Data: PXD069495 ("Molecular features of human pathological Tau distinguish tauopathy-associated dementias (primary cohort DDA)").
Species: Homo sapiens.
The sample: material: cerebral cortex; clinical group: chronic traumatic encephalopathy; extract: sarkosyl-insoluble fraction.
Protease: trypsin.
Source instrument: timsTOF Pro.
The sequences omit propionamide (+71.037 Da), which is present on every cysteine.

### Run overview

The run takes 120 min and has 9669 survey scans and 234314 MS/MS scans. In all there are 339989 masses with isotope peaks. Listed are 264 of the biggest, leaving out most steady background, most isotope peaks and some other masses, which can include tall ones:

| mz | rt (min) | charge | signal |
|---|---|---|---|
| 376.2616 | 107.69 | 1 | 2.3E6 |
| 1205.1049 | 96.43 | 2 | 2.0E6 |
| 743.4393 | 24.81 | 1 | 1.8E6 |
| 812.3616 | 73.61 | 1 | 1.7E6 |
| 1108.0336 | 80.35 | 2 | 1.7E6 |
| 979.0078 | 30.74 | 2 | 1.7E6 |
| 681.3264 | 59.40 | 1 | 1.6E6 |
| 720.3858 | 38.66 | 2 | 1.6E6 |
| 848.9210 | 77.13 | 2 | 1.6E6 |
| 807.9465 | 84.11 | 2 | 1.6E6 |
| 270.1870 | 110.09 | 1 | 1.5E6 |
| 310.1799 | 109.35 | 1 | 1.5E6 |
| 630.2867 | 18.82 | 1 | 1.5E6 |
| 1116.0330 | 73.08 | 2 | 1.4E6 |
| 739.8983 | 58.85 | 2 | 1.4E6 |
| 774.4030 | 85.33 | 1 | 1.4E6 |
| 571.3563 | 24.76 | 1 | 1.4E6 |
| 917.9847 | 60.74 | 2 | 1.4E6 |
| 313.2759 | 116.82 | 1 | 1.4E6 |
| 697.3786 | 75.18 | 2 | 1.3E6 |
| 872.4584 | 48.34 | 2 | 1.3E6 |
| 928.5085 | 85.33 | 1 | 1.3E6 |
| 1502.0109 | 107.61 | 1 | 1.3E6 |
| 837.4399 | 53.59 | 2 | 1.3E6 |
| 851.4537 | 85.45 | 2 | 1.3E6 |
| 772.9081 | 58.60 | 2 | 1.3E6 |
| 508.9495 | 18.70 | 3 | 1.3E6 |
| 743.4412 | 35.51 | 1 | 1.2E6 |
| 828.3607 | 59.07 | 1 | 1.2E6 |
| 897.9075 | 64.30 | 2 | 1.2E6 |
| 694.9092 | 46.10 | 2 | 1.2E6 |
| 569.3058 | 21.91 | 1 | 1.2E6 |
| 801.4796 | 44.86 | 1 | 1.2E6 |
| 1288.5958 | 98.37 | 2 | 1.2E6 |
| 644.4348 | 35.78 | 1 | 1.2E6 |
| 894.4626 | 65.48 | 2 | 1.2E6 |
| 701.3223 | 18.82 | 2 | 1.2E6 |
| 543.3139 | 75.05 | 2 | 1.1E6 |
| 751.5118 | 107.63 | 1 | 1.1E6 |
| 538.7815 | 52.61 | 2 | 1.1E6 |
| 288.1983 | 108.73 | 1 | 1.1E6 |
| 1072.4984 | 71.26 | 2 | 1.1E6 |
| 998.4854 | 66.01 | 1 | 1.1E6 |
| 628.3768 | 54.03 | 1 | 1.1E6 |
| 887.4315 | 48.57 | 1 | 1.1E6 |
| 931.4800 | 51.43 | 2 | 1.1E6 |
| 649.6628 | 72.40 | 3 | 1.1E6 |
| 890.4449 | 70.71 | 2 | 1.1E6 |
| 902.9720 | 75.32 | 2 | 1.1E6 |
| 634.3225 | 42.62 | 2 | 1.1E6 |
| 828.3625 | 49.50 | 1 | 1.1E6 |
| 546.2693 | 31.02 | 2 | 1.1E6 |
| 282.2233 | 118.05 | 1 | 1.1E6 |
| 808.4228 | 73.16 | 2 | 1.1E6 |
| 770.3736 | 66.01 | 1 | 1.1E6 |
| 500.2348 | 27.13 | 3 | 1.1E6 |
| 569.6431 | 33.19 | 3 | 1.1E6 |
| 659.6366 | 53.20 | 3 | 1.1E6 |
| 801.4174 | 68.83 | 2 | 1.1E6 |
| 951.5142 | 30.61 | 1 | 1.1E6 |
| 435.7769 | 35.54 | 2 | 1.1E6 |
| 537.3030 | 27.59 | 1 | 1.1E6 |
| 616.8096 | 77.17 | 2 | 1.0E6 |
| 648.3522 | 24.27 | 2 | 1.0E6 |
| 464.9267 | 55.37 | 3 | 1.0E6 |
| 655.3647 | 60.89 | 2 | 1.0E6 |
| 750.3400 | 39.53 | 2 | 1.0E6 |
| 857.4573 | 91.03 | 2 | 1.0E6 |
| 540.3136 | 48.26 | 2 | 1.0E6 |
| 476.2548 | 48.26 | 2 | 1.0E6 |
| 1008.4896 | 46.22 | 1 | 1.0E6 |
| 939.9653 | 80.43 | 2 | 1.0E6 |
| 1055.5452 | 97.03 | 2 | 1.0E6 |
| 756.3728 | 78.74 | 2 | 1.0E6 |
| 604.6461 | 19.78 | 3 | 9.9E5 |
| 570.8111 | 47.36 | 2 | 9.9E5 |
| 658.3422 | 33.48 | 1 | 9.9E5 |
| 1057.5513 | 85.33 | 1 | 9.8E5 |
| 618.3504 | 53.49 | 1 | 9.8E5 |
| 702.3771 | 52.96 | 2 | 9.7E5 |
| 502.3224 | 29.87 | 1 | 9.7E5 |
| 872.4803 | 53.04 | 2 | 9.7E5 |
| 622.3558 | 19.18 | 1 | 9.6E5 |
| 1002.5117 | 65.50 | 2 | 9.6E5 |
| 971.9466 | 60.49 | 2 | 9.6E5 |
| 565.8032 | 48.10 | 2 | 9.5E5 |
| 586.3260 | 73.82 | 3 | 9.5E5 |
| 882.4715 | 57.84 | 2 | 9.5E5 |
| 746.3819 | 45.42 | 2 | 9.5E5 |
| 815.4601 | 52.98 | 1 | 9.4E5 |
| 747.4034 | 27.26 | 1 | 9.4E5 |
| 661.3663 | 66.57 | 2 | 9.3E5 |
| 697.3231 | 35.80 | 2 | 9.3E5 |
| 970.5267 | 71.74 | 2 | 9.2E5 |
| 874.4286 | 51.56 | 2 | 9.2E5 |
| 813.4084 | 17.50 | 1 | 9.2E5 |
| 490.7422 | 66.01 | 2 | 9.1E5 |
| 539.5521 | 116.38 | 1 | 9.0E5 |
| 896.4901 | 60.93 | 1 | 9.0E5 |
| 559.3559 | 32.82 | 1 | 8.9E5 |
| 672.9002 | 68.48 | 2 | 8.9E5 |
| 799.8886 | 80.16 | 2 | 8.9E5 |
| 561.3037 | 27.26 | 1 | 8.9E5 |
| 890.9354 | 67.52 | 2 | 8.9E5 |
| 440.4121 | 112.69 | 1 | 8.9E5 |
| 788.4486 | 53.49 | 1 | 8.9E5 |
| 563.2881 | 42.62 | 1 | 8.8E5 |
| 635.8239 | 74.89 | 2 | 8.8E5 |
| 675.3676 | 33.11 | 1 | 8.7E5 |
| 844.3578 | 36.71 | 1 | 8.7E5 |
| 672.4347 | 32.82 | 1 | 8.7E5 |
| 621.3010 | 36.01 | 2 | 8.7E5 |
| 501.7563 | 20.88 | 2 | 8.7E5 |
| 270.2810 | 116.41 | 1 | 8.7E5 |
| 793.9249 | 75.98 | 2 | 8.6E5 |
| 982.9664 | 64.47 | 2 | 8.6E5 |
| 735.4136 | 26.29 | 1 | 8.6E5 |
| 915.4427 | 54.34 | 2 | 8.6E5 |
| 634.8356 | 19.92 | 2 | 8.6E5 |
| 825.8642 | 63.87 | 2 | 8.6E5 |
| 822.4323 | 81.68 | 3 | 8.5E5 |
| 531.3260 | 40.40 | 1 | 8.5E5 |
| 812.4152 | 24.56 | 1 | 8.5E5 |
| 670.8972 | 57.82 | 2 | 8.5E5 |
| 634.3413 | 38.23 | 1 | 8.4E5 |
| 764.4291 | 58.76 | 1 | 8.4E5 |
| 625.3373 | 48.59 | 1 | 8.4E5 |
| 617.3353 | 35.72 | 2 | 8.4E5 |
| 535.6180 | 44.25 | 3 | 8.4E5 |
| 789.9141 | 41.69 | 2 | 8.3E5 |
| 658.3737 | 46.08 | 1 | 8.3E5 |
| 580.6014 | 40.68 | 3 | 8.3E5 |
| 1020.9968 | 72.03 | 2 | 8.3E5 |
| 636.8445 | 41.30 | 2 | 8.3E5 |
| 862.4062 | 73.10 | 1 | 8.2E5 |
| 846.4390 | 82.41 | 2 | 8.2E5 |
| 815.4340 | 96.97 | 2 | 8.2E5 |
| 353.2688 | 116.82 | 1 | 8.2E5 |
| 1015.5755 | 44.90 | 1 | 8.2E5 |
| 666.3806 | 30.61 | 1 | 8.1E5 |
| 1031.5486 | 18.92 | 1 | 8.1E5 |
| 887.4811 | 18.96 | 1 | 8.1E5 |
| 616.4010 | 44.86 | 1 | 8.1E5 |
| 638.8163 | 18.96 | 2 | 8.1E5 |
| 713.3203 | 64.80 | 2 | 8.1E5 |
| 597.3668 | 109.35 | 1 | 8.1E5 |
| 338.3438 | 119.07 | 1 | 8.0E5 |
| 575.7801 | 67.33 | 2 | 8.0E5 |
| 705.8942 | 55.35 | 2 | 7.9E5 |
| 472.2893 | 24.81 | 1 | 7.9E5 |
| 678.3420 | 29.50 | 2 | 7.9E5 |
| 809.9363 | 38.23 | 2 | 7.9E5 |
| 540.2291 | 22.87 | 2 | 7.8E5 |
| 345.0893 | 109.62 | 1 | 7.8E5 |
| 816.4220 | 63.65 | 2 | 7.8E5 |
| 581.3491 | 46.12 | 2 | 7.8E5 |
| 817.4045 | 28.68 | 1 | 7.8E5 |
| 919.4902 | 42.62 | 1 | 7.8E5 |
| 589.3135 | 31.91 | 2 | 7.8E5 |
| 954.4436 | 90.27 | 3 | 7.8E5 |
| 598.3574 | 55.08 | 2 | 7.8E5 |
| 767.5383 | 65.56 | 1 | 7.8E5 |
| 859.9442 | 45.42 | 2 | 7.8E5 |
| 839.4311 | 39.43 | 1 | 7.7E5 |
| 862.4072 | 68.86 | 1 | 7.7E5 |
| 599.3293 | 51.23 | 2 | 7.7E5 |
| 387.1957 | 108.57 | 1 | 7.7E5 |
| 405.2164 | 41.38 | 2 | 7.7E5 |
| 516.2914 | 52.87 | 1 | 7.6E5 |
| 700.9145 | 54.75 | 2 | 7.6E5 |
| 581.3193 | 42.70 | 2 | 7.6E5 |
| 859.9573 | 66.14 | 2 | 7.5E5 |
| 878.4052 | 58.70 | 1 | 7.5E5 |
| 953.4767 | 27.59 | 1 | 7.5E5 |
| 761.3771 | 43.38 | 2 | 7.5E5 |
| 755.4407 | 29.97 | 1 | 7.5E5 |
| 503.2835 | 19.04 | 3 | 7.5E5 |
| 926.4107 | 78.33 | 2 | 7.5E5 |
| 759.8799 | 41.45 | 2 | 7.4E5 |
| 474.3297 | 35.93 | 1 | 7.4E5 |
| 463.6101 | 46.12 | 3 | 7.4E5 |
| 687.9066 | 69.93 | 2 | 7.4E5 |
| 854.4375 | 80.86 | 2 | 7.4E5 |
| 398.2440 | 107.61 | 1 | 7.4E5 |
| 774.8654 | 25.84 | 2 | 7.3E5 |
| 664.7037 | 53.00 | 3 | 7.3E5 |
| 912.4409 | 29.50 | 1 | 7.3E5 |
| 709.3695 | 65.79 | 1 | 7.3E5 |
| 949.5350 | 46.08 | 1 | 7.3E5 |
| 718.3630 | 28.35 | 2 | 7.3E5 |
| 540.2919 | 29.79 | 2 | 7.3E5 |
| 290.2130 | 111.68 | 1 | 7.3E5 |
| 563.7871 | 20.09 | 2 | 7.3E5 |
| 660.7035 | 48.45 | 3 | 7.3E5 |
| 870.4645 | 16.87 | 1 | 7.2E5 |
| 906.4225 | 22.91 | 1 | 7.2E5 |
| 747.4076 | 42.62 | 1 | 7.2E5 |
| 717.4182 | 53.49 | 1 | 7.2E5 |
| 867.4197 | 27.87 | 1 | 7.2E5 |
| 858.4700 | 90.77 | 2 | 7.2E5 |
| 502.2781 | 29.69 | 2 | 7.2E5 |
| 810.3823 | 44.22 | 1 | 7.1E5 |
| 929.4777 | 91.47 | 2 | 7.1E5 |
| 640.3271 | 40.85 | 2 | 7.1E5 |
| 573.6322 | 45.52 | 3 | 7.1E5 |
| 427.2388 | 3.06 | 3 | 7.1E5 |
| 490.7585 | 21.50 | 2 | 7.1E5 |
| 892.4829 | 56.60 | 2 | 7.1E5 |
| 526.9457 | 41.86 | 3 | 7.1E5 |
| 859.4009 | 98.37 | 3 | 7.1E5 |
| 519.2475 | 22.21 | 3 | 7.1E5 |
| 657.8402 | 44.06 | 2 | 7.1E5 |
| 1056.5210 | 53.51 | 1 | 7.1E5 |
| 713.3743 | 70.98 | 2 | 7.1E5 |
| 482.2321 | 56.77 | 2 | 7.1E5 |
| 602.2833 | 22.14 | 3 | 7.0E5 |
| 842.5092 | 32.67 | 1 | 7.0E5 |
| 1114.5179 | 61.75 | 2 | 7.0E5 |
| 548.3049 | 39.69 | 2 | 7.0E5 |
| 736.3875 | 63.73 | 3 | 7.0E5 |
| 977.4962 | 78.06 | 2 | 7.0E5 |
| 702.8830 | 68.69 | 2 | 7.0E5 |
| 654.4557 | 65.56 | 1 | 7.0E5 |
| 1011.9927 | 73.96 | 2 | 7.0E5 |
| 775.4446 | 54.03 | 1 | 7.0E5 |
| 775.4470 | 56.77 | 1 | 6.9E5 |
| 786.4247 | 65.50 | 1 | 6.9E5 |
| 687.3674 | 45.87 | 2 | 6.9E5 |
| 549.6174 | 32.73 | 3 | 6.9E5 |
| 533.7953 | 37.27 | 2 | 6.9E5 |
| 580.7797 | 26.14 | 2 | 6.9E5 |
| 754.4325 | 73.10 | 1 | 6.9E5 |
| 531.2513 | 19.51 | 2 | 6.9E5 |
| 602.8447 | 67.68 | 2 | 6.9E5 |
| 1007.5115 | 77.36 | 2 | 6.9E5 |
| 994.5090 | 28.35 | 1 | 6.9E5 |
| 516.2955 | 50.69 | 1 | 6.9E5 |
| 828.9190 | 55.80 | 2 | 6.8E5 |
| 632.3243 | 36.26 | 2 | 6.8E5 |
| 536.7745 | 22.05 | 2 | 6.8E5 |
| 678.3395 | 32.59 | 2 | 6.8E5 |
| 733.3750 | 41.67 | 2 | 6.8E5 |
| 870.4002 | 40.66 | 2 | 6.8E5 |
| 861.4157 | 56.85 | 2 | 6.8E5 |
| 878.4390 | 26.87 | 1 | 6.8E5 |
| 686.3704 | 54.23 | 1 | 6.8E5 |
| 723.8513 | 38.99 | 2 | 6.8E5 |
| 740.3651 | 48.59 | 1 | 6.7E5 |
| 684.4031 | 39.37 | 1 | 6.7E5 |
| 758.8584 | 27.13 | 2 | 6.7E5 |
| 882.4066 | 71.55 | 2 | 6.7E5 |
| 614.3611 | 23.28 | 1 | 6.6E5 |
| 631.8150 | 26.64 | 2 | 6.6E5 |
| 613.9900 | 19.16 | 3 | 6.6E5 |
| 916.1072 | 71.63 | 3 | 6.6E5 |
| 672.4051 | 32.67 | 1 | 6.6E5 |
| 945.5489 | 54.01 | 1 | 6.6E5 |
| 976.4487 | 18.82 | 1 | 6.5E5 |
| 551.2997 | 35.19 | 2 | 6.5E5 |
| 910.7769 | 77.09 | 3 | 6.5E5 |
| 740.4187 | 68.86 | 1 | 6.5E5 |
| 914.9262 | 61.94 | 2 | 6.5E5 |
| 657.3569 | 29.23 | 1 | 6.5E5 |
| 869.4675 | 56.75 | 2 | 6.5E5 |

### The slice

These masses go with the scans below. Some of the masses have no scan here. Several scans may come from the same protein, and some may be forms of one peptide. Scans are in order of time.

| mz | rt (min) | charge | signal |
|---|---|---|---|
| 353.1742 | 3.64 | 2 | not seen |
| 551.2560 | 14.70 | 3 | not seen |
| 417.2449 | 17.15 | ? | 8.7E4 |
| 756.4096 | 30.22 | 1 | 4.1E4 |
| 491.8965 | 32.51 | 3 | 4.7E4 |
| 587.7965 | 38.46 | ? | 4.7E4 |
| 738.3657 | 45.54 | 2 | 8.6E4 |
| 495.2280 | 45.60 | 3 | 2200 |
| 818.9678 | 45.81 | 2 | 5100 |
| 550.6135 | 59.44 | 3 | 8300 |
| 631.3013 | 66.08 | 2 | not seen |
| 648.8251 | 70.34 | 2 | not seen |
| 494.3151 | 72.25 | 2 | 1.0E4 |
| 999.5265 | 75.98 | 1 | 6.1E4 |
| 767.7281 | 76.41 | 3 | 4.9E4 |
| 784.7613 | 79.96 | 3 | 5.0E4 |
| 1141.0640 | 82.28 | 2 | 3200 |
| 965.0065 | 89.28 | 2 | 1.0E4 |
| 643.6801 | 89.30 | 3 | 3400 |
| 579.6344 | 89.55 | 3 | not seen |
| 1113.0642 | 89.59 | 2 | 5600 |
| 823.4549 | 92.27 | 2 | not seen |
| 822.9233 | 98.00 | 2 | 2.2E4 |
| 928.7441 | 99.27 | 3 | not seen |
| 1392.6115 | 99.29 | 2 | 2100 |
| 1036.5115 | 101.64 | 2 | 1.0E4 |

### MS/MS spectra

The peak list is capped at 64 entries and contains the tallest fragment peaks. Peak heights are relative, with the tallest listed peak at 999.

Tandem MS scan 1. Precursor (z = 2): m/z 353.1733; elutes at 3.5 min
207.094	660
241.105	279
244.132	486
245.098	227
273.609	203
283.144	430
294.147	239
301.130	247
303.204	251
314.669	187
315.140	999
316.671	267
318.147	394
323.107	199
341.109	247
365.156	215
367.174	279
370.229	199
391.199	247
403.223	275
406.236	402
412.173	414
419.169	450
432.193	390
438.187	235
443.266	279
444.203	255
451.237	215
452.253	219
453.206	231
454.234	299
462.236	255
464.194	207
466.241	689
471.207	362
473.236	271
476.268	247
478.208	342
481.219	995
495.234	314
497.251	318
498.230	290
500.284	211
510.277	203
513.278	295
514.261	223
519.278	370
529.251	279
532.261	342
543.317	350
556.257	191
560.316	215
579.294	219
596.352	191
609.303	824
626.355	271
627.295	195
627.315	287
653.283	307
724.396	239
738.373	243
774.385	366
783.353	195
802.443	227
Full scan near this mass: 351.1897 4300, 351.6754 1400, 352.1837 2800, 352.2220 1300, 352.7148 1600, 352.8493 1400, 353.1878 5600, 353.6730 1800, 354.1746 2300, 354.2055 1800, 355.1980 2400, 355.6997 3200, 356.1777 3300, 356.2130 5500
Ions assigned: no assignments
Interpretation: unidentified

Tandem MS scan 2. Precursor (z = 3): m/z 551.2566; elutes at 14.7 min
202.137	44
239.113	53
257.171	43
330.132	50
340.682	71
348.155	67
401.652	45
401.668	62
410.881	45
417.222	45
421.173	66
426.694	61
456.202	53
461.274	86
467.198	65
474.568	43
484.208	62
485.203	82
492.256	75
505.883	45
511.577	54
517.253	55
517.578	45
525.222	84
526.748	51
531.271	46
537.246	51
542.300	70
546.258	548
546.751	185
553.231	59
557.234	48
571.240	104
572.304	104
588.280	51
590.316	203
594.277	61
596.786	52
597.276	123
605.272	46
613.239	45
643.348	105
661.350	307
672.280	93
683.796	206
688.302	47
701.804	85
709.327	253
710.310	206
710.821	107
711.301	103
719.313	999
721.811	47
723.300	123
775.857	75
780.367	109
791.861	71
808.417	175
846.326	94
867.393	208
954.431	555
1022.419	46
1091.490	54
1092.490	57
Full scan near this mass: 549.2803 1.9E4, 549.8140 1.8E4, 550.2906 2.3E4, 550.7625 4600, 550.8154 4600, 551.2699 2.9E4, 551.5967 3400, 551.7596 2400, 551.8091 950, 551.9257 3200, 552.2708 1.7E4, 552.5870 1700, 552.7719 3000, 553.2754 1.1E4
Ions assigned:
417.222,y3 +NQR
709.327,y5 +YE
780.367,y6 +A
867.393,y7 +S
954.431,y8 +S
1091.490,y9 +H
683.796,y11++ +CT
456.202,y11+++
719.313,y12++ +A
775.857,y13++ +L
537.246,y9-H2O++
710.310,y12-H2O++
239.113,int. TH
1092.490,y9 13C
Interpretation: TLACTHSSAYENQR
Confidence in the match: 99%
Not ruled out: none close

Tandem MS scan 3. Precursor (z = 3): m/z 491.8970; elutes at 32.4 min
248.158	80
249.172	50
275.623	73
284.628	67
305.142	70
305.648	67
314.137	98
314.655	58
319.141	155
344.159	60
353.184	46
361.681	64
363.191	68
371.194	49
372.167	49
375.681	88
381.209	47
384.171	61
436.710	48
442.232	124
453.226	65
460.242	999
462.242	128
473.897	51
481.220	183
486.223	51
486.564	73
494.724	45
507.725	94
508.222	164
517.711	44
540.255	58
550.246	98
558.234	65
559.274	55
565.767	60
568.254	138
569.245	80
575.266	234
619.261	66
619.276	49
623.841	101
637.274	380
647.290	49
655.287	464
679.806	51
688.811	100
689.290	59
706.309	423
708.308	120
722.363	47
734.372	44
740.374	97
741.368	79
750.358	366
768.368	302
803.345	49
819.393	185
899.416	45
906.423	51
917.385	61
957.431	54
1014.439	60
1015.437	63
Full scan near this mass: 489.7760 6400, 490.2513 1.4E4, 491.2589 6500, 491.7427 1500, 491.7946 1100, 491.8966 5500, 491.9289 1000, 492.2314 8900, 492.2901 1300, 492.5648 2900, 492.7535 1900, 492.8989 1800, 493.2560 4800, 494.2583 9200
Ions assigned: no assignments
Interpretation: no confident match

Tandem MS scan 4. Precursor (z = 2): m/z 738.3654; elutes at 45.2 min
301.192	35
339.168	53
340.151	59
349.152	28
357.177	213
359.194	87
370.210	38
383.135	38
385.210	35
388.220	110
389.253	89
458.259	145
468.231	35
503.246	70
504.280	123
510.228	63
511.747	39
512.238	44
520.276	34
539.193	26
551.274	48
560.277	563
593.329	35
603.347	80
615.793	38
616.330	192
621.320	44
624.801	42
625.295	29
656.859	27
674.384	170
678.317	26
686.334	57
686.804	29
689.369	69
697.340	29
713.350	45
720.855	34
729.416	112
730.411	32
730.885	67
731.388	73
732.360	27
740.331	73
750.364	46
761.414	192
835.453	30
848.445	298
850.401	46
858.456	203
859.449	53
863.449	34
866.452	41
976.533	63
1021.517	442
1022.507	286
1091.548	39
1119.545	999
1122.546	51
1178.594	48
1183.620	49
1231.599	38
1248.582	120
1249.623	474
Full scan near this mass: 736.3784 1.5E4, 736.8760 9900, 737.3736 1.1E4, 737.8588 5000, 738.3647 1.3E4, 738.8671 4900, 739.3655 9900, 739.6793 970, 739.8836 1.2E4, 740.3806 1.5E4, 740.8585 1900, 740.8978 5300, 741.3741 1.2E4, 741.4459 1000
Ions assigned:
389.253,y3 +TLR
504.280,y4 +D
603.347,y5 +V
674.384,y6 +A
761.414,y7 +S
848.445,y8 +S
1022.507,y9 +C
511.747,y9++
1119.545,y10 +P
560.277,y10++
1248.582,y11 +E
624.801,y11++
357.177,b3 +NLE
503.246,y9-NH3++
551.274,y10-H2O++
615.793,y11-H2O++
339.168,b3-H2O
340.151,b3-NH3
Interpretation: NLEPCSSAVDTLR
Confidence in the match: 99%
Not ruled out: none close

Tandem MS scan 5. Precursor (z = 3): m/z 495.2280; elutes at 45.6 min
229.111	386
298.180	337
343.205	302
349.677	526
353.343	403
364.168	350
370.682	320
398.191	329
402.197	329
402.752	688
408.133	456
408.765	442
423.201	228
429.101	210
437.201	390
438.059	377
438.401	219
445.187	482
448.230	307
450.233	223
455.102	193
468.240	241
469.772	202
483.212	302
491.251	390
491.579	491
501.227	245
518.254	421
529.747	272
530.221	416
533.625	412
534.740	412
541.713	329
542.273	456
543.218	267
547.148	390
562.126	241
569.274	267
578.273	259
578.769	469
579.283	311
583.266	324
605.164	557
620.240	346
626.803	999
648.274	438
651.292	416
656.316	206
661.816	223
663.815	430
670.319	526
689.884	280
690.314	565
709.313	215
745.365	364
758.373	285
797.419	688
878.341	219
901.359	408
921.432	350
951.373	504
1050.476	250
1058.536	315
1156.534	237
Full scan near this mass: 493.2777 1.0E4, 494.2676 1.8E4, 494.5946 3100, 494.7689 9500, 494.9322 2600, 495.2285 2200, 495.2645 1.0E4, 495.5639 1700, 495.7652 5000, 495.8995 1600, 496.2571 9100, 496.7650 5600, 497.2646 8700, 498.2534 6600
Ions assigned:
448.230,y3 +WSR
758.373,y5 +FY
921.432,y6 +Y
529.747,y7++ +H
578.273,y8++ +P
626.803,y9++ +P
670.319,y10++ +S
437.201,b8++
370.682,y5-H2O++
569.274,y8-H2O++
661.816,y10-NH3++
690.314,y11-NH3++
Interpretation: SGSPPHYFYWSR
Confidence in the match: 99%
Not ruled out: none close

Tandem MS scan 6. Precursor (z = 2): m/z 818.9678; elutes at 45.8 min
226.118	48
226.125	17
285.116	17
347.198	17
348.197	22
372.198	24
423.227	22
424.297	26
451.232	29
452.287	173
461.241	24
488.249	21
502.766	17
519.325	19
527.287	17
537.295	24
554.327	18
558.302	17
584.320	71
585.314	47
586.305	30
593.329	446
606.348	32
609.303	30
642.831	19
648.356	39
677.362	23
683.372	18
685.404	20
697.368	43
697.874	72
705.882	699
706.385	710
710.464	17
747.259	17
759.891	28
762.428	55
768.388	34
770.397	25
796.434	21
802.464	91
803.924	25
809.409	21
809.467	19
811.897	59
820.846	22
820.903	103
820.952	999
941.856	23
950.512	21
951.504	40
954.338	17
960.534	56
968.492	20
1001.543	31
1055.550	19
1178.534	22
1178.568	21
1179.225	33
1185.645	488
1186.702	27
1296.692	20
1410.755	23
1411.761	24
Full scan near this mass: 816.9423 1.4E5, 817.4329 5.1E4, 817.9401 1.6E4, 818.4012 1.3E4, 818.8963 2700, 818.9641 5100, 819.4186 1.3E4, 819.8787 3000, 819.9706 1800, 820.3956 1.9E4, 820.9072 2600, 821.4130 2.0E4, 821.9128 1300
Ions assigned:
606.348,y6
802.464,y8 +PV
960.534,y10 +GT
1185.645,y12 +PQ
593.329,y12++
1410.755,y14 +PQ
705.882,y14++
762.428,y15++ +L
452.287,b4
584.320,y12-H2O++
648.356,y13-H2O++
697.368,y14-NH3++
226.118,int. PQ
451.232,int. PQPQ
697.874,y14-NH3++ 13C
706.385,y14++ 13C
1411.761,y14 13C
Interpretation: ILPQPQGTPVSTTVAK
Confidence in the match: 90%
Not ruled out: none close

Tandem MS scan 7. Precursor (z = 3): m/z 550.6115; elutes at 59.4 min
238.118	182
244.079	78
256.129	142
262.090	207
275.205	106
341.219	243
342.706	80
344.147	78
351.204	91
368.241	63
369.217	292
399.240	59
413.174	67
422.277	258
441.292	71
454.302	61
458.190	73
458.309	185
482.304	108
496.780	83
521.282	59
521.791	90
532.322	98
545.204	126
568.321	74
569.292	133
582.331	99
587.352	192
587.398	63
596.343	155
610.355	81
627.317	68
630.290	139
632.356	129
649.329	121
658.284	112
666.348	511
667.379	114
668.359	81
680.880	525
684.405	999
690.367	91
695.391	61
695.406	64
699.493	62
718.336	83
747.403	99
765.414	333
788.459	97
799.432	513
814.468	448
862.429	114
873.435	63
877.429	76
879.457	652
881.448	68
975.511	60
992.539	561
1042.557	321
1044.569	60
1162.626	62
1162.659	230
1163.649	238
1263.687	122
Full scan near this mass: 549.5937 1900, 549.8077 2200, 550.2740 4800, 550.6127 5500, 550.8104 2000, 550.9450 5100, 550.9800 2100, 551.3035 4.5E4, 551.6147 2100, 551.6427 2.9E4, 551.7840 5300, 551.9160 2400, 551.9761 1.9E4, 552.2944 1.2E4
Ions assigned:
275.205,y2 +KK
422.277,y3 +F
666.348,y5 +DE
765.414,y6 +V
879.457,y7 +N
992.539,y8 +L
496.780,y8++
1162.659,y10 +GI
1263.687,y11 +T
632.356,y11++
680.880,y12++ +P
545.204,b5
658.284,b6 +I
649.329,y5-NH3
747.403,y6-H2O
862.429,y7-NH3
975.511,y8-NH3
262.090,a2
630.290,a6
238.118,int. PTG-H2O
256.129,int. PTG
341.219,int. ILN
344.147,int. VDE
458.190,int. NVDE
596.343,int. PTGILN
Interpretation: DCPTGILNVDEFKK
Confidence in the match: 99%
Not ruled out: none close

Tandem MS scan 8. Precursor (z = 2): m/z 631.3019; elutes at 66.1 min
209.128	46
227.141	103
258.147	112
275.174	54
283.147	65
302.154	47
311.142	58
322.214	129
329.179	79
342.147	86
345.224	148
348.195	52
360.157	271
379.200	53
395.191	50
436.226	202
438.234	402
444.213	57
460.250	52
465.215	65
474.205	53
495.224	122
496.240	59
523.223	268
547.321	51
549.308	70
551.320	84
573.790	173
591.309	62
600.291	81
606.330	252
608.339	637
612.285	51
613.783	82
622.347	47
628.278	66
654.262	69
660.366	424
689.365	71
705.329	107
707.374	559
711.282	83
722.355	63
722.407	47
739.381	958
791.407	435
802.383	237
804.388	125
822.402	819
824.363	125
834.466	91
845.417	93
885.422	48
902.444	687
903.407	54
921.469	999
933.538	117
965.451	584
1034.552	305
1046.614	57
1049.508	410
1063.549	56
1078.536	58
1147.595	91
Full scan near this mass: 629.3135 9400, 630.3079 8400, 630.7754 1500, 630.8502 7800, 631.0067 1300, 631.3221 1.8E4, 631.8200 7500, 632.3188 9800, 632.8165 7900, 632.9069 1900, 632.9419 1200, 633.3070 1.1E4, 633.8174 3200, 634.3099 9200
Ions assigned:
275.174,y2 +QK
438.234,y3 +Y
551.320,y4 +L
608.339,y5 +G
739.381,y6 +M
902.444,y7 +Y
1049.508,y8 +F
573.790,y9++ +P
360.157,b3 +DPF
523.223,b4 +Y
654.262,b5 +M
711.282,b6 +G
824.363,b7 +L
258.147,y2-NH3
591.309,y5-NH3
722.355,y6-NH3
885.422,y7-NH3
342.147,b3-H2O
495.224,a4
302.154,int. MGL
465.215,int. YMGL
Interpretation: DPFYMGLYQK
Confidence in the match: 99%
Not ruled out: none close

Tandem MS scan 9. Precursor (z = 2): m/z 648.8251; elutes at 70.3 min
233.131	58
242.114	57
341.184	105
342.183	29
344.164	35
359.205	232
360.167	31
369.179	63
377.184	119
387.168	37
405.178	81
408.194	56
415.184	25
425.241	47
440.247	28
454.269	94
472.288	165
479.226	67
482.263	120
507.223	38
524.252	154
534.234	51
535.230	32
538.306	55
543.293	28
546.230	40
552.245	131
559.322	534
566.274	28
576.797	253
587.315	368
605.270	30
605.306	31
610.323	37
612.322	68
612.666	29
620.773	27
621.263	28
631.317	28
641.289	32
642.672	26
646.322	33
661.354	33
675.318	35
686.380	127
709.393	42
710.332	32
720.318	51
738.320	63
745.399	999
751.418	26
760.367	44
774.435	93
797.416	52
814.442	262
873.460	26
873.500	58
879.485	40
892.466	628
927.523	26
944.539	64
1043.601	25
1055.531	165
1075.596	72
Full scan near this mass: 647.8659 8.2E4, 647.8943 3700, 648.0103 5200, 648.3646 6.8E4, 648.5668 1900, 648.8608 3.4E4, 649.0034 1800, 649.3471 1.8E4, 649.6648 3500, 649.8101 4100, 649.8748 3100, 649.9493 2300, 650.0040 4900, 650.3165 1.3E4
Ions assigned:
359.205,y3 +PSR
472.288,y4 +L
559.322,y5 +S
745.399,y6 +W
892.466,y7 +F
1055.531,y8 +Y
576.797,y9++ +P
605.306,y10++ +G
242.114,b3 +SGP
405.178,b4 +Y
552.245,b5 +F
738.320,b6 +W
387.168,b4-H2O
534.234,b5-H2O
720.318,b6-H2O
377.184,a4
524.252,a5
710.332,a6
408.194,int. PYF
Interpretation: SGPYFWSLPSR
Confidence in the match: 99%
Not ruled out: none close

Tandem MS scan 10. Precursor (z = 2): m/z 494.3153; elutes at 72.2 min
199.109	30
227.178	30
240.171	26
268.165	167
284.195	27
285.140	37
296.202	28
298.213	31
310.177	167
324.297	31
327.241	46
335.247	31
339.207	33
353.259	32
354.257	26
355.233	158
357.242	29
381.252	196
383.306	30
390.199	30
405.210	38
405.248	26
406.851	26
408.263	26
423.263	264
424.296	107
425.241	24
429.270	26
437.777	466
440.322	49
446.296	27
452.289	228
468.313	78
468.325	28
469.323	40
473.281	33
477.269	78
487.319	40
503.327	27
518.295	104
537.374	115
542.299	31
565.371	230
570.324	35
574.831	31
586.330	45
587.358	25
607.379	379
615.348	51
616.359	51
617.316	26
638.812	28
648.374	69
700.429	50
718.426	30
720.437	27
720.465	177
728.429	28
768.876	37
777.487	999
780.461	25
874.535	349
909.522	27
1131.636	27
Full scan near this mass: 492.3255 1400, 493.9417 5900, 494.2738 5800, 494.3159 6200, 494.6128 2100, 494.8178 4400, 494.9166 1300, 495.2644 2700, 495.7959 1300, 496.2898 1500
Ions assigned:
310.177,y2 +YK
423.263,y3 +L
607.379,y5 +LA
720.465,y6 +I
777.487,y7 +G
874.535,y8 +P
437.777,y8++
268.165,b3 +LPG
381.252,b4 +I
565.371,b6 +LA
405.248,y3-H2O
477.269,y4-NH3
240.171,a3
537.374,a6
284.195,int. GIL
298.213,int. ILA
355.233,int. GILA
452.289,int. PGILA
Interpretation: LPGILALYK
Confidence in the match: 99%
Not ruled out: none close

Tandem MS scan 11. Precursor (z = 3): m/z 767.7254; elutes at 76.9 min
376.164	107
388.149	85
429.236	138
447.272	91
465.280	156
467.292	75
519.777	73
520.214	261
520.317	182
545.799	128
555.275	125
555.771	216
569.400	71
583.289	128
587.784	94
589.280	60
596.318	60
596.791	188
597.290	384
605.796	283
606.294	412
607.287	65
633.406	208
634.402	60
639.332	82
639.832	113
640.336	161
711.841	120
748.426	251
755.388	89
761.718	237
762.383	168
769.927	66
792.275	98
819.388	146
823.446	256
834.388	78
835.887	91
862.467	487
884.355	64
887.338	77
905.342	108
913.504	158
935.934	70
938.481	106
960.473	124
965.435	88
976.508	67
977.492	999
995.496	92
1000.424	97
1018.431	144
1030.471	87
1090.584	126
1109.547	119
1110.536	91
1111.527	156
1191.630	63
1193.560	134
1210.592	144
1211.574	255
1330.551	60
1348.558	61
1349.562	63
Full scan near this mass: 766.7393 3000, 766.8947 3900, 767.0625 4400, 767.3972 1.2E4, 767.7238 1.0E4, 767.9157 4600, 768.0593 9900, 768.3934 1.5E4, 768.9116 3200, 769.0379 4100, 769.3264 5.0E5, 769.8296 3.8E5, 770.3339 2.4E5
Ions assigned:
977.492,y8
1090.584,y9 +L
545.799,y9++
1191.630,y10 +T
596.318,y10++
995.496,b9
1110.536,b10 +D
555.771,b10++
1211.574,b11 +T
606.294,b11++
762.383,b14++ +LAQ
960.473,y8-NH3
1193.560,b11-H2O
597.290,b11-H2O++
761.718,prec-H2O+++
Interpretation: GICAISHLEDTLAQLEDFVR
Confidence in the match: 50%
Not ruled out: anything else (50%)

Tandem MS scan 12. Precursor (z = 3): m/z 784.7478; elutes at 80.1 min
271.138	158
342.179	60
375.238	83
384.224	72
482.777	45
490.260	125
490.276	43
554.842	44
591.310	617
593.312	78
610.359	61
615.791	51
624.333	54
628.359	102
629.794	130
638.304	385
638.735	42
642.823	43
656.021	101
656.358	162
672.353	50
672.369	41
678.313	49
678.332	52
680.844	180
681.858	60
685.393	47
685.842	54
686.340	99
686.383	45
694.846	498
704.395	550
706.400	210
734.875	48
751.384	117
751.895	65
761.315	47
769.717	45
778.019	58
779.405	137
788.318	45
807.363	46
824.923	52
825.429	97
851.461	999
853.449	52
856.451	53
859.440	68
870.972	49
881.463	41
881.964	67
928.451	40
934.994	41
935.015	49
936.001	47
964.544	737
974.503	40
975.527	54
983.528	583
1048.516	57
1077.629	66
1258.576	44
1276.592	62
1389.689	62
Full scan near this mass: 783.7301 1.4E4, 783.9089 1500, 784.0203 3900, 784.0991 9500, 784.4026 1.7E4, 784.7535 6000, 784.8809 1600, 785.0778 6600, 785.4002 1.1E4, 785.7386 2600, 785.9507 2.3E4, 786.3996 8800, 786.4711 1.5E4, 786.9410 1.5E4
Ions assigned:
375.238,y3 +VTR
490.260,y4 +D
591.310,y5 +T
704.395,y6 +L
851.461,y7 +F
964.544,y8 +L
482.777,y8++
1077.629,y9 +I
628.359,b6
685.393,b7 +G
859.440,b8 +C
638.304,b12++
694.846,b13++ +I
751.384,b14++ +L
824.923,b15++ +F
881.463,b16++ +L
686.383,y6-H2O
610.359,b6-H2O
928.451,b9-H2O
1258.576,b12-NH3
629.794,b12-NH3++
685.842,b13-H2O++
342.179,int. NNI
825.429,b15++ 13C
881.964,b16++ 13C
Interpretation: KIADSIGCSTNNILFLTDVTR
Confidence in the match: 99%
Not ruled out: none close

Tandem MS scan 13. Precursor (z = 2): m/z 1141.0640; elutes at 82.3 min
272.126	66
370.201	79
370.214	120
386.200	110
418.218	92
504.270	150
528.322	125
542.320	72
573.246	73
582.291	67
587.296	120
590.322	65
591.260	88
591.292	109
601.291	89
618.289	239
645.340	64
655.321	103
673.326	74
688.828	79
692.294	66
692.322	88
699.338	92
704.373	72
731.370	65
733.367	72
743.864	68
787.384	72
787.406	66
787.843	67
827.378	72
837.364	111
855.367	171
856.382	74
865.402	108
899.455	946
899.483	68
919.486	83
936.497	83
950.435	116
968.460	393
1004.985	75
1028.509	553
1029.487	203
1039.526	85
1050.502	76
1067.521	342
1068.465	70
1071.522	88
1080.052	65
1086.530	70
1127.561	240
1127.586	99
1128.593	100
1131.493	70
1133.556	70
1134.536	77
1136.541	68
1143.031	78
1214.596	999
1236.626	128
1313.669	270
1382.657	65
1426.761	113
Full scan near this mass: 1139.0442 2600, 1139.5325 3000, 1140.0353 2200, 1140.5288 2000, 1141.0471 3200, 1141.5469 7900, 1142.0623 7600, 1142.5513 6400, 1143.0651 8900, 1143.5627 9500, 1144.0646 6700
Ions assigned:
618.289,y5
731.370,y6 +L
899.455,y8 +PA
1028.509,y9 +E
1127.561,y10 +V
1214.596,y11 +S
1313.669,y12 +V
1426.761,y13 +L
591.260,b5
692.322,b6 +T
855.367,b7 +Y
968.460,b8 +L
1067.521,b9 +V
1382.657,b12 +SVE
573.246,b5-H2O
837.364,b7-H2O
950.435,b8-H2O
1136.541,b10-H2O
827.378,a7
1039.526,a9
Interpretation: AMLTCTYLVSVEPALDEQAR
Confidence in the match: 99%
Not ruled out: none close

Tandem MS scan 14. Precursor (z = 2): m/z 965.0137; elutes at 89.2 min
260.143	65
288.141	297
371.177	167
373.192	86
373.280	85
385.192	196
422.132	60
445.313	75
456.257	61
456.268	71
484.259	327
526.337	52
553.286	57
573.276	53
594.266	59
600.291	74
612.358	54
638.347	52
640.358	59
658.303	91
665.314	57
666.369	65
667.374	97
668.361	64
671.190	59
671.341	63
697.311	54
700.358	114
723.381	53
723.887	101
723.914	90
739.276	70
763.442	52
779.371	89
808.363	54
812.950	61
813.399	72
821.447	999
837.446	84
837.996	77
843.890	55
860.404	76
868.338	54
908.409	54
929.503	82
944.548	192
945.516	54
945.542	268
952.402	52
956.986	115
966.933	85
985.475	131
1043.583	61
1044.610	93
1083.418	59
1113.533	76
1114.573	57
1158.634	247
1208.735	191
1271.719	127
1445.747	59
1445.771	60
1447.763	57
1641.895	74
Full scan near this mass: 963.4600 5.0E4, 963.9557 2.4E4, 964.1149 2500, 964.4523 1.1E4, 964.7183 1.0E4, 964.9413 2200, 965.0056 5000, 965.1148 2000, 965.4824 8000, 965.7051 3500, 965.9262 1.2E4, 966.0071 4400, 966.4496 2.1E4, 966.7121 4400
Ions assigned:
373.280,y3 +LLK
944.548,y9
1158.634,y11 +DV
1271.719,y12 +I
1445.771,y13 +C
723.381,y13++
1641.895,y15 +PV
821.447,y15++
288.141,b2 +CL
385.192,b3 +P
484.259,b4 +V
658.303,b5 +C
985.475,b8 +IDV
812.950,y15-NH3++
260.143,a2
371.177,int. PVC
Interpretation: CLPVCIDVGTDNIALLK
Confidence in the match: 90%
Not ruled out: none close

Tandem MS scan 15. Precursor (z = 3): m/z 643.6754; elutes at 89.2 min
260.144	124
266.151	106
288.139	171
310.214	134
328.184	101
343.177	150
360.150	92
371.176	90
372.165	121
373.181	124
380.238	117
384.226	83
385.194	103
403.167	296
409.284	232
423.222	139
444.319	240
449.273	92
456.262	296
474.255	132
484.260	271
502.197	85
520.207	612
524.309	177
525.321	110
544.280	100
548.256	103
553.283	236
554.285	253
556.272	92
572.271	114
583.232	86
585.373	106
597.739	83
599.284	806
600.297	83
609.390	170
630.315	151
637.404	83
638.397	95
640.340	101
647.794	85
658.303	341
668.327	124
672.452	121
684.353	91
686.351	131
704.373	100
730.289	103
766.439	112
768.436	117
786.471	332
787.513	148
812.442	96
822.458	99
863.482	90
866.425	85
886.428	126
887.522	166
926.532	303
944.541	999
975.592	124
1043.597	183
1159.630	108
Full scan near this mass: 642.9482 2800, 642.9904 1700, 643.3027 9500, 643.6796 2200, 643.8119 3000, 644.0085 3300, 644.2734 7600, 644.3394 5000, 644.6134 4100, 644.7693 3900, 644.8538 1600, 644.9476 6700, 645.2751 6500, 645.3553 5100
The same neutral mass as scan 14, in a different charge state and at about the same time. Recurring here: scan 14's b2, b3, b4, b5 and y9.
Ions assigned:
444.319,y4
786.471,y7 +DNI
887.522,y8 +T
944.541,y9 +G
1043.597,y10 +V
288.139,b2 +CL
385.194,b3 +P
484.260,b4 +V
658.303,b5 +C
886.428,b7 +ID
926.532,y9-H2O
812.442,y15-H2O++
260.144,a2
456.262,a4
630.315,a5
310.214,int. LPV
328.184,int. IDV
371.176,int. PVC
403.167,int. CID
599.284,int. PVCID
Interpretation: CLPVCIDVGTDNIALLK
Confidence in the match: 99%
Not ruled out: none close

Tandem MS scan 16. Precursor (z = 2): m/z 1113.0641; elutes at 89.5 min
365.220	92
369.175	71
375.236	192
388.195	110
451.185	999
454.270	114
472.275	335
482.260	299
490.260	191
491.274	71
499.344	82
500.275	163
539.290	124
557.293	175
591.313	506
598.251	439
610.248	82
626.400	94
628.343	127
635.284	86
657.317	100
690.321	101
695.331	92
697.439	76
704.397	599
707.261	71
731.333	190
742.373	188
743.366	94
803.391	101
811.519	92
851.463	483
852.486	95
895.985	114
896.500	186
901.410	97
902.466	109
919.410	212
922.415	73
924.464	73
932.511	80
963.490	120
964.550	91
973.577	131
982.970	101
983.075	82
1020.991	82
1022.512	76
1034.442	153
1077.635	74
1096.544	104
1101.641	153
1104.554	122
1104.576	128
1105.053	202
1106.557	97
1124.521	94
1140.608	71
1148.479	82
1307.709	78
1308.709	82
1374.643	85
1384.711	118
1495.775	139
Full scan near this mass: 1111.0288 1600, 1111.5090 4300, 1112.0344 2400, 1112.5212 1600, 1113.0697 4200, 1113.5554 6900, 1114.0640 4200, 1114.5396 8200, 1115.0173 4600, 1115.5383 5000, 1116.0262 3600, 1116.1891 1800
Against scan 12, the neutral mass is about 127.11 Da lighter. Recurring here: that scan's y3, y4, y5, y6, y7, y8 and y9.
Ions assigned:
375.236,y3 +VTR
490.260,y4 +D
591.313,y5 +T
704.397,y6 +L
851.463,y7 +F
964.550,y8 +L
1077.635,y9 +I
963.490,y17++
1020.991,y18++ +D
500.275,b5
557.293,b6 +G
731.333,b7 +C
919.410,b9 +ST
1034.442,b10 +N[+0.9840]
1148.479,b11 +N
1374.643,b13 +IL
369.175,b4-H2O
482.260,b5-H2O
539.290,b6-H2O
901.410,b9-H2O
472.275,a5
1104.554,prec-NH3++
1105.053,prec-NH3++ 13C
Interpretation: IADSIGCSTN[+0.9840]NILFLTDVTR
Confidence in the match: 60%
Not ruled out: IADSIGCSTNN[+0.9840]ILFLTDVTR (40%)
The doubt is over which residue is modified.

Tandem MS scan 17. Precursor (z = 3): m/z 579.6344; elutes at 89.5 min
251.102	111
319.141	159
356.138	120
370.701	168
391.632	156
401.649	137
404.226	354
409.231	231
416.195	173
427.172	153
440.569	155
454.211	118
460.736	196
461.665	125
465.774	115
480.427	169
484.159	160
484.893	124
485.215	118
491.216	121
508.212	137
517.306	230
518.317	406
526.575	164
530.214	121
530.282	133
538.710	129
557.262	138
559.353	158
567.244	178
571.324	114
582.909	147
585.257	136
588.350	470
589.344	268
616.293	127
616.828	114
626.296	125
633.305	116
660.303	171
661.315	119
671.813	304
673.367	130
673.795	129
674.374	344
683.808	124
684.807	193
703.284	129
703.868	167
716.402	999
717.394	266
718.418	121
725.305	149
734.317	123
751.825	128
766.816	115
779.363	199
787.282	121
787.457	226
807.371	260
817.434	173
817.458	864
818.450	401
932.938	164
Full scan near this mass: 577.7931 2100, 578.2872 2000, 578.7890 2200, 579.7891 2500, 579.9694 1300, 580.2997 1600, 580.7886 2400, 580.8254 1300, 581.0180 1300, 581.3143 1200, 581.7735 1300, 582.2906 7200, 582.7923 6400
Ions assigned:
404.226,y3 +TQR
517.306,y4 +L
588.350,y5 +A
716.402,y6 +Q
817.458,y7 +T
409.231,y7++
465.774,y8++ +L
673.367,y12++
660.303,b6
807.371,b7 +F
571.324,y5-NH3
251.102,a2
319.141,int. GNF
416.195,int. PGNF
Interpretation: YDLPGNFLTQALTQR
Confidence in the match: 99%
Not ruled out: none close

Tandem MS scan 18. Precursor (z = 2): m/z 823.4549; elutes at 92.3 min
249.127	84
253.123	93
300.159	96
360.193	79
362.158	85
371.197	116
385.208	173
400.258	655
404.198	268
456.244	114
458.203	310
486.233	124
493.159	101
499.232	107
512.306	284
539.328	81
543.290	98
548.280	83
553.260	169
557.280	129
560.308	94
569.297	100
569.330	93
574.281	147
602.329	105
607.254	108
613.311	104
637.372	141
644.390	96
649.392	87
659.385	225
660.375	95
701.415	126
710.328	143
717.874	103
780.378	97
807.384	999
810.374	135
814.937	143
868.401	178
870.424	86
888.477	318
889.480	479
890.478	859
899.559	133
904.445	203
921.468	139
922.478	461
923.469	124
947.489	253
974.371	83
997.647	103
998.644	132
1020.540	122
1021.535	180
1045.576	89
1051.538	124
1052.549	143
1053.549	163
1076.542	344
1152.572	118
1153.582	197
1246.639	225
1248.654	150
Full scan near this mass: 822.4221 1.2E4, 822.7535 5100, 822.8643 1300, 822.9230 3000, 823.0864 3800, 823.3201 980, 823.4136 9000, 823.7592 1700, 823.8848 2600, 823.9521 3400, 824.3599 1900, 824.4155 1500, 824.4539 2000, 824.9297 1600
Ions assigned:
400.258,y4
701.415,y7 +MGI
921.468,y9 +YG
1020.540,y10 +V
456.244,b5
569.330,b6 +L
888.477,b9 +GVY
1076.542,b11 +GM
1246.639,b13 +GI
371.197,y8-NH3++
904.445,y9-NH3
814.937,prec-NH3++
385.208,int. DLGV
Interpretation: LGLGDLGVYGMGIPVGK
Confidence in the match: 99%
Not ruled out: none close

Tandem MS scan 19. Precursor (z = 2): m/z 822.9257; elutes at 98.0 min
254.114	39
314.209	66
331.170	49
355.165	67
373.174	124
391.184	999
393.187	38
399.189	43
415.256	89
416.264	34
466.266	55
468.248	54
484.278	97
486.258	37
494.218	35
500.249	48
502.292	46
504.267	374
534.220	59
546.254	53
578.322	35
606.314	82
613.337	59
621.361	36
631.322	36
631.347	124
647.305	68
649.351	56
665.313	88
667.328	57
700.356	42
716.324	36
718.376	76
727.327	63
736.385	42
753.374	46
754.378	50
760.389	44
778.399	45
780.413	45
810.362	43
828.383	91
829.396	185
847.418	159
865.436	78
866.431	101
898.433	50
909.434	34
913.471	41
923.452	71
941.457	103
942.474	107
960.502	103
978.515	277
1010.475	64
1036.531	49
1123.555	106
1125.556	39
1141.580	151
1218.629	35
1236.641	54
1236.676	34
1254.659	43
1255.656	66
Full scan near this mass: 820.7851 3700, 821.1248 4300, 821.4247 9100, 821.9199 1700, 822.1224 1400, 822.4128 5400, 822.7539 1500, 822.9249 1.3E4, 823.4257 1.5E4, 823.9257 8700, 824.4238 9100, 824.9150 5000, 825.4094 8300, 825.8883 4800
Ions assigned:
391.184,y4
504.267,y5 +L
667.328,y6 +Y
780.413,y7 +L
314.209,b3 +SLI
415.256,b4 +T
502.292,b5 +S
649.351,b6 +F
736.385,b7 +S
865.436,b8 +E
978.515,b9 +L
1141.580,b10 +Y
1254.659,b11 +L
373.174,y4-H2O
486.258,y5-H2O
1125.556,y10-H2O
484.278,b5-H2O
631.347,b6-H2O
718.376,b7-H2O
847.418,b8-H2O
960.502,b9-H2O
1123.555,b10-H2O
1236.641,b11-H2O
621.361,a6
1255.656,b11 13C
Interpretation: SLITSFSELYLPSST
Confidence in the match: 99%
Not ruled out: none close

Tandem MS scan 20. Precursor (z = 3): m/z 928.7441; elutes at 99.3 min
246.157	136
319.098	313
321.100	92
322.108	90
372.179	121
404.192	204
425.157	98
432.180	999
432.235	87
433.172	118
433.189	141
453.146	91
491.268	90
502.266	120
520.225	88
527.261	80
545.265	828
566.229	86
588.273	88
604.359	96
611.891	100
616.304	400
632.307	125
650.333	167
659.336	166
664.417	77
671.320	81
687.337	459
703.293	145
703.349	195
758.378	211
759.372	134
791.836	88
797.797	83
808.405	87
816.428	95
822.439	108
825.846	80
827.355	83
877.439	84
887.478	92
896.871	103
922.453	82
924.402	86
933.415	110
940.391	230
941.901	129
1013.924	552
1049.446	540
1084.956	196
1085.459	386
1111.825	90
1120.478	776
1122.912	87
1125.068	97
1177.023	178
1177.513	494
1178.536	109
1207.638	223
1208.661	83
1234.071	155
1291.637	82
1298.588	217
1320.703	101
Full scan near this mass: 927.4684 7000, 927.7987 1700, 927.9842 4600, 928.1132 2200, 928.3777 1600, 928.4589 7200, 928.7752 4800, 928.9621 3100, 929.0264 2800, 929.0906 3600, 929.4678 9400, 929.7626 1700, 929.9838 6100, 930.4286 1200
Ions assigned:
246.157,y2 +AR
703.293,y13++
825.846,y15++ +CA
896.871,y17++ +AA
940.391,y18++ +S
1013.924,y19++ +F
1049.446,y20++ +A
1084.956,y21++ +A
1120.478,y22++ +A
1177.023,y23++ +L
319.098,b2 +[+42.0106]-M[+15.9949]E
432.180,b3 +L
545.265,b4 +L
616.304,b5 +A
687.337,b6 +A
758.378,b7 +A
527.261,b4-H2O
404.192,a3
1085.459,y21++ 13C
Interpretation: [+42.0106]-M[+15.9949]ELLAAAFSAACAVDHDSSTSESDAR
Confidence in the match: 90%
Not ruled out: none close

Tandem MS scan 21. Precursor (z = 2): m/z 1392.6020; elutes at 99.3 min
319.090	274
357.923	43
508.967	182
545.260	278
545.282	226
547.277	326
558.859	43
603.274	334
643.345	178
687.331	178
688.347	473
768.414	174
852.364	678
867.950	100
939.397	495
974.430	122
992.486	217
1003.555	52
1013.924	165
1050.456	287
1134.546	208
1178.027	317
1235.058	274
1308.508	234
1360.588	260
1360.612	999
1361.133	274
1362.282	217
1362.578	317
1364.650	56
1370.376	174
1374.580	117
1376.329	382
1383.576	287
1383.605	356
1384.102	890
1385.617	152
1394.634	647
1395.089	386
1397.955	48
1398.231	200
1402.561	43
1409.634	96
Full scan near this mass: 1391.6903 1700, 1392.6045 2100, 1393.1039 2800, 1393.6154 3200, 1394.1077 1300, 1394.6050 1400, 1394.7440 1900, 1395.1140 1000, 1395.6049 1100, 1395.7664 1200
The same neutral mass as scan 20, at another charge and at about the same time. The peaks in common include scan 20's b2, b4, b6 and y19++.
Ions assigned:
852.364,y8
939.397,y9 +S
1013.924,y19++
319.090,b2 +[+42.0106]-M[+15.9949]E
545.260,b4 +LL
687.331,b6 +AA
992.486,b9 +AFS
1134.546,b11 +AA
1383.605,prec-H2O++
1384.102,prec-NH3++
Interpretation: [+42.0106]-M[+15.9949]ELLAAAFSAACAVDHDSSTSESDAR
Confidence in the match: 90%
Not ruled out: none close

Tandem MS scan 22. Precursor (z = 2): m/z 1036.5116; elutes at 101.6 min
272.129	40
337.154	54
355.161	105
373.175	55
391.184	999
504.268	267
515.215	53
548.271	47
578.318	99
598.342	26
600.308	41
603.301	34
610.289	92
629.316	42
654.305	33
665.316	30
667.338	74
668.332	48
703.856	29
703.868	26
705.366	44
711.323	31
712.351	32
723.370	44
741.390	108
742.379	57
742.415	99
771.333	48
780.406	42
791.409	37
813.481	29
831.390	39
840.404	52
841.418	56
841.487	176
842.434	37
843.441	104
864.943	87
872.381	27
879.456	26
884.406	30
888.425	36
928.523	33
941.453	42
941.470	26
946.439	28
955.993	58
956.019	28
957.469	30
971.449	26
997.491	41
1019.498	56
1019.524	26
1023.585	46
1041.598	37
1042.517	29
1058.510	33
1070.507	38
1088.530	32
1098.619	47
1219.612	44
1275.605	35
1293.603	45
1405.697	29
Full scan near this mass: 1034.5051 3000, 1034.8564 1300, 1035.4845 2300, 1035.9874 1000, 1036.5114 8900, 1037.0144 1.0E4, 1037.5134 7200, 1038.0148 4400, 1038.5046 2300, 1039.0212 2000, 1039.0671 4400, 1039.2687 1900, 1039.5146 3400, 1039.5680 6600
Compared with scan 19, the neutral mass is about 427.17 Da heavier. The peaks in common include that scan's y4, y5 and y6. Moved by the same mass: scan 19's b3 to 741.390 (b6 here), b4 to 842.434 (b7 here), b9 to 1405.697 (b12 here).
Ions assigned:
391.184,y4
504.268,y5 +L
667.338,y6 +Y
515.215,b4
741.390,b6 +LI
842.434,b7 +T
1405.697,b12
373.175,y4-H2O
610.289,b5-H2O
723.370,b6-H2O
Interpretation: TYYSLITSFSELYLPSST
Confidence in the match: 90%
Not ruled out: none close

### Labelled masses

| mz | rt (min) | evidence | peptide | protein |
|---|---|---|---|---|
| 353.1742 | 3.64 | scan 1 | unassigned | - |
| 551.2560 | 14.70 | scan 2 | TLACTHSSAYENQR | MROH1 |
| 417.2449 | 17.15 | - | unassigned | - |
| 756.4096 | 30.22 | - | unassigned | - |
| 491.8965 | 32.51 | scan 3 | unassigned | - |
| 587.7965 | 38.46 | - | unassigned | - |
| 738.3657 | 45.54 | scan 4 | NLEPCSSAVDTLR | MROH1 |
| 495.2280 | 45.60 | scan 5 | SGSPPHYFYWSR | HSPG2 |
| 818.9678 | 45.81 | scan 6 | ILPQPQGTPVSTTVAK | RIMBP2 |
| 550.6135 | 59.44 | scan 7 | DCPTGILNVDEFKK | HPCA |
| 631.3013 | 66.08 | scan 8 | DPFYMGLYQK | ME2 |
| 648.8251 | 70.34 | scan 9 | SGPYFWSLPSR | HSPG2 |
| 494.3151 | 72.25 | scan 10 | LPGILALYK | MROH1 |
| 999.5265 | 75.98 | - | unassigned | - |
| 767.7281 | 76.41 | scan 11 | GICAISHLEDTLAQLEDFVR (uncertain) | MROH1, if the peptide is right |
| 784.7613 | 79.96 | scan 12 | KIADSIGCSTNNILFLTDVTR | ENOPH1 |
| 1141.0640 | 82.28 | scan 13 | AMLTCTYLVSVEPALDEQAR | MROH1 |
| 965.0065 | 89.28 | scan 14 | CLPVCIDVGTDNIALLK | ME2 |
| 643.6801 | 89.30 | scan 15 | CLPVCIDVGTDNIALLK | ME2 |
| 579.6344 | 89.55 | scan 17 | YDLPGNFLTQALTQR | UFL1 |
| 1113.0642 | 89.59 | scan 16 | IADSIGCSTN[+0.9840]NILFLTDVTR (site uncertain) | ENOPH1 |
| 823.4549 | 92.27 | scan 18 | LGLGDLGVYGMGIPVGK | ME2 |
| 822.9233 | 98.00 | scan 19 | SLITSFSELYLPSST | ENOPH1 |
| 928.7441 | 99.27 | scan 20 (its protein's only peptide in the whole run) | [+42.0106]-M[+15.9949]ELLAAAFSAACAVDHDSSTSESDAR | NGEF (rests on one peptide) |
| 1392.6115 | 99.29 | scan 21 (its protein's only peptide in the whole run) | [+42.0106]-M[+15.9949]ELLAAAFSAACAVDHDSSTSESDAR | NGEF (rests on one peptide) |
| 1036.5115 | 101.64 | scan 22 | TYYSLITSFSELYLPSST | ENOPH1 |

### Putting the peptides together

- Scans 2, 4, 10 and 13: 4 peptides of Maestro heat-like repeat-containing protein family member 1 (MROH1, Q8NDA8). These scans cover residues 267-275, 844-863, 1259-1271 and 1326-1339 of its 1641 residues. Scan 11 may belong here too.
- Scans 5 and 9: 2 peptides of Basement membrane-specific heparan sulfate proteoglycan core protein (HSPG2, P98160). These scans cover residues 986-996 and 1701-1712 of its 4391 residues.
- Scans 8, 14, 15 and 18: 3 peptides of NAD-dependent malic enzyme, mitochondrial (ME2, P23368). These scans cover residues 167-183 and 198-224 of its 584 residues.
- Scans 12, 16, 19 and 22: 4 peptides of Enolase-phosphatase E1 (ENOPH1, Q9UHY7). These scans cover residues 195-215 and 244-261 of its 261 residues.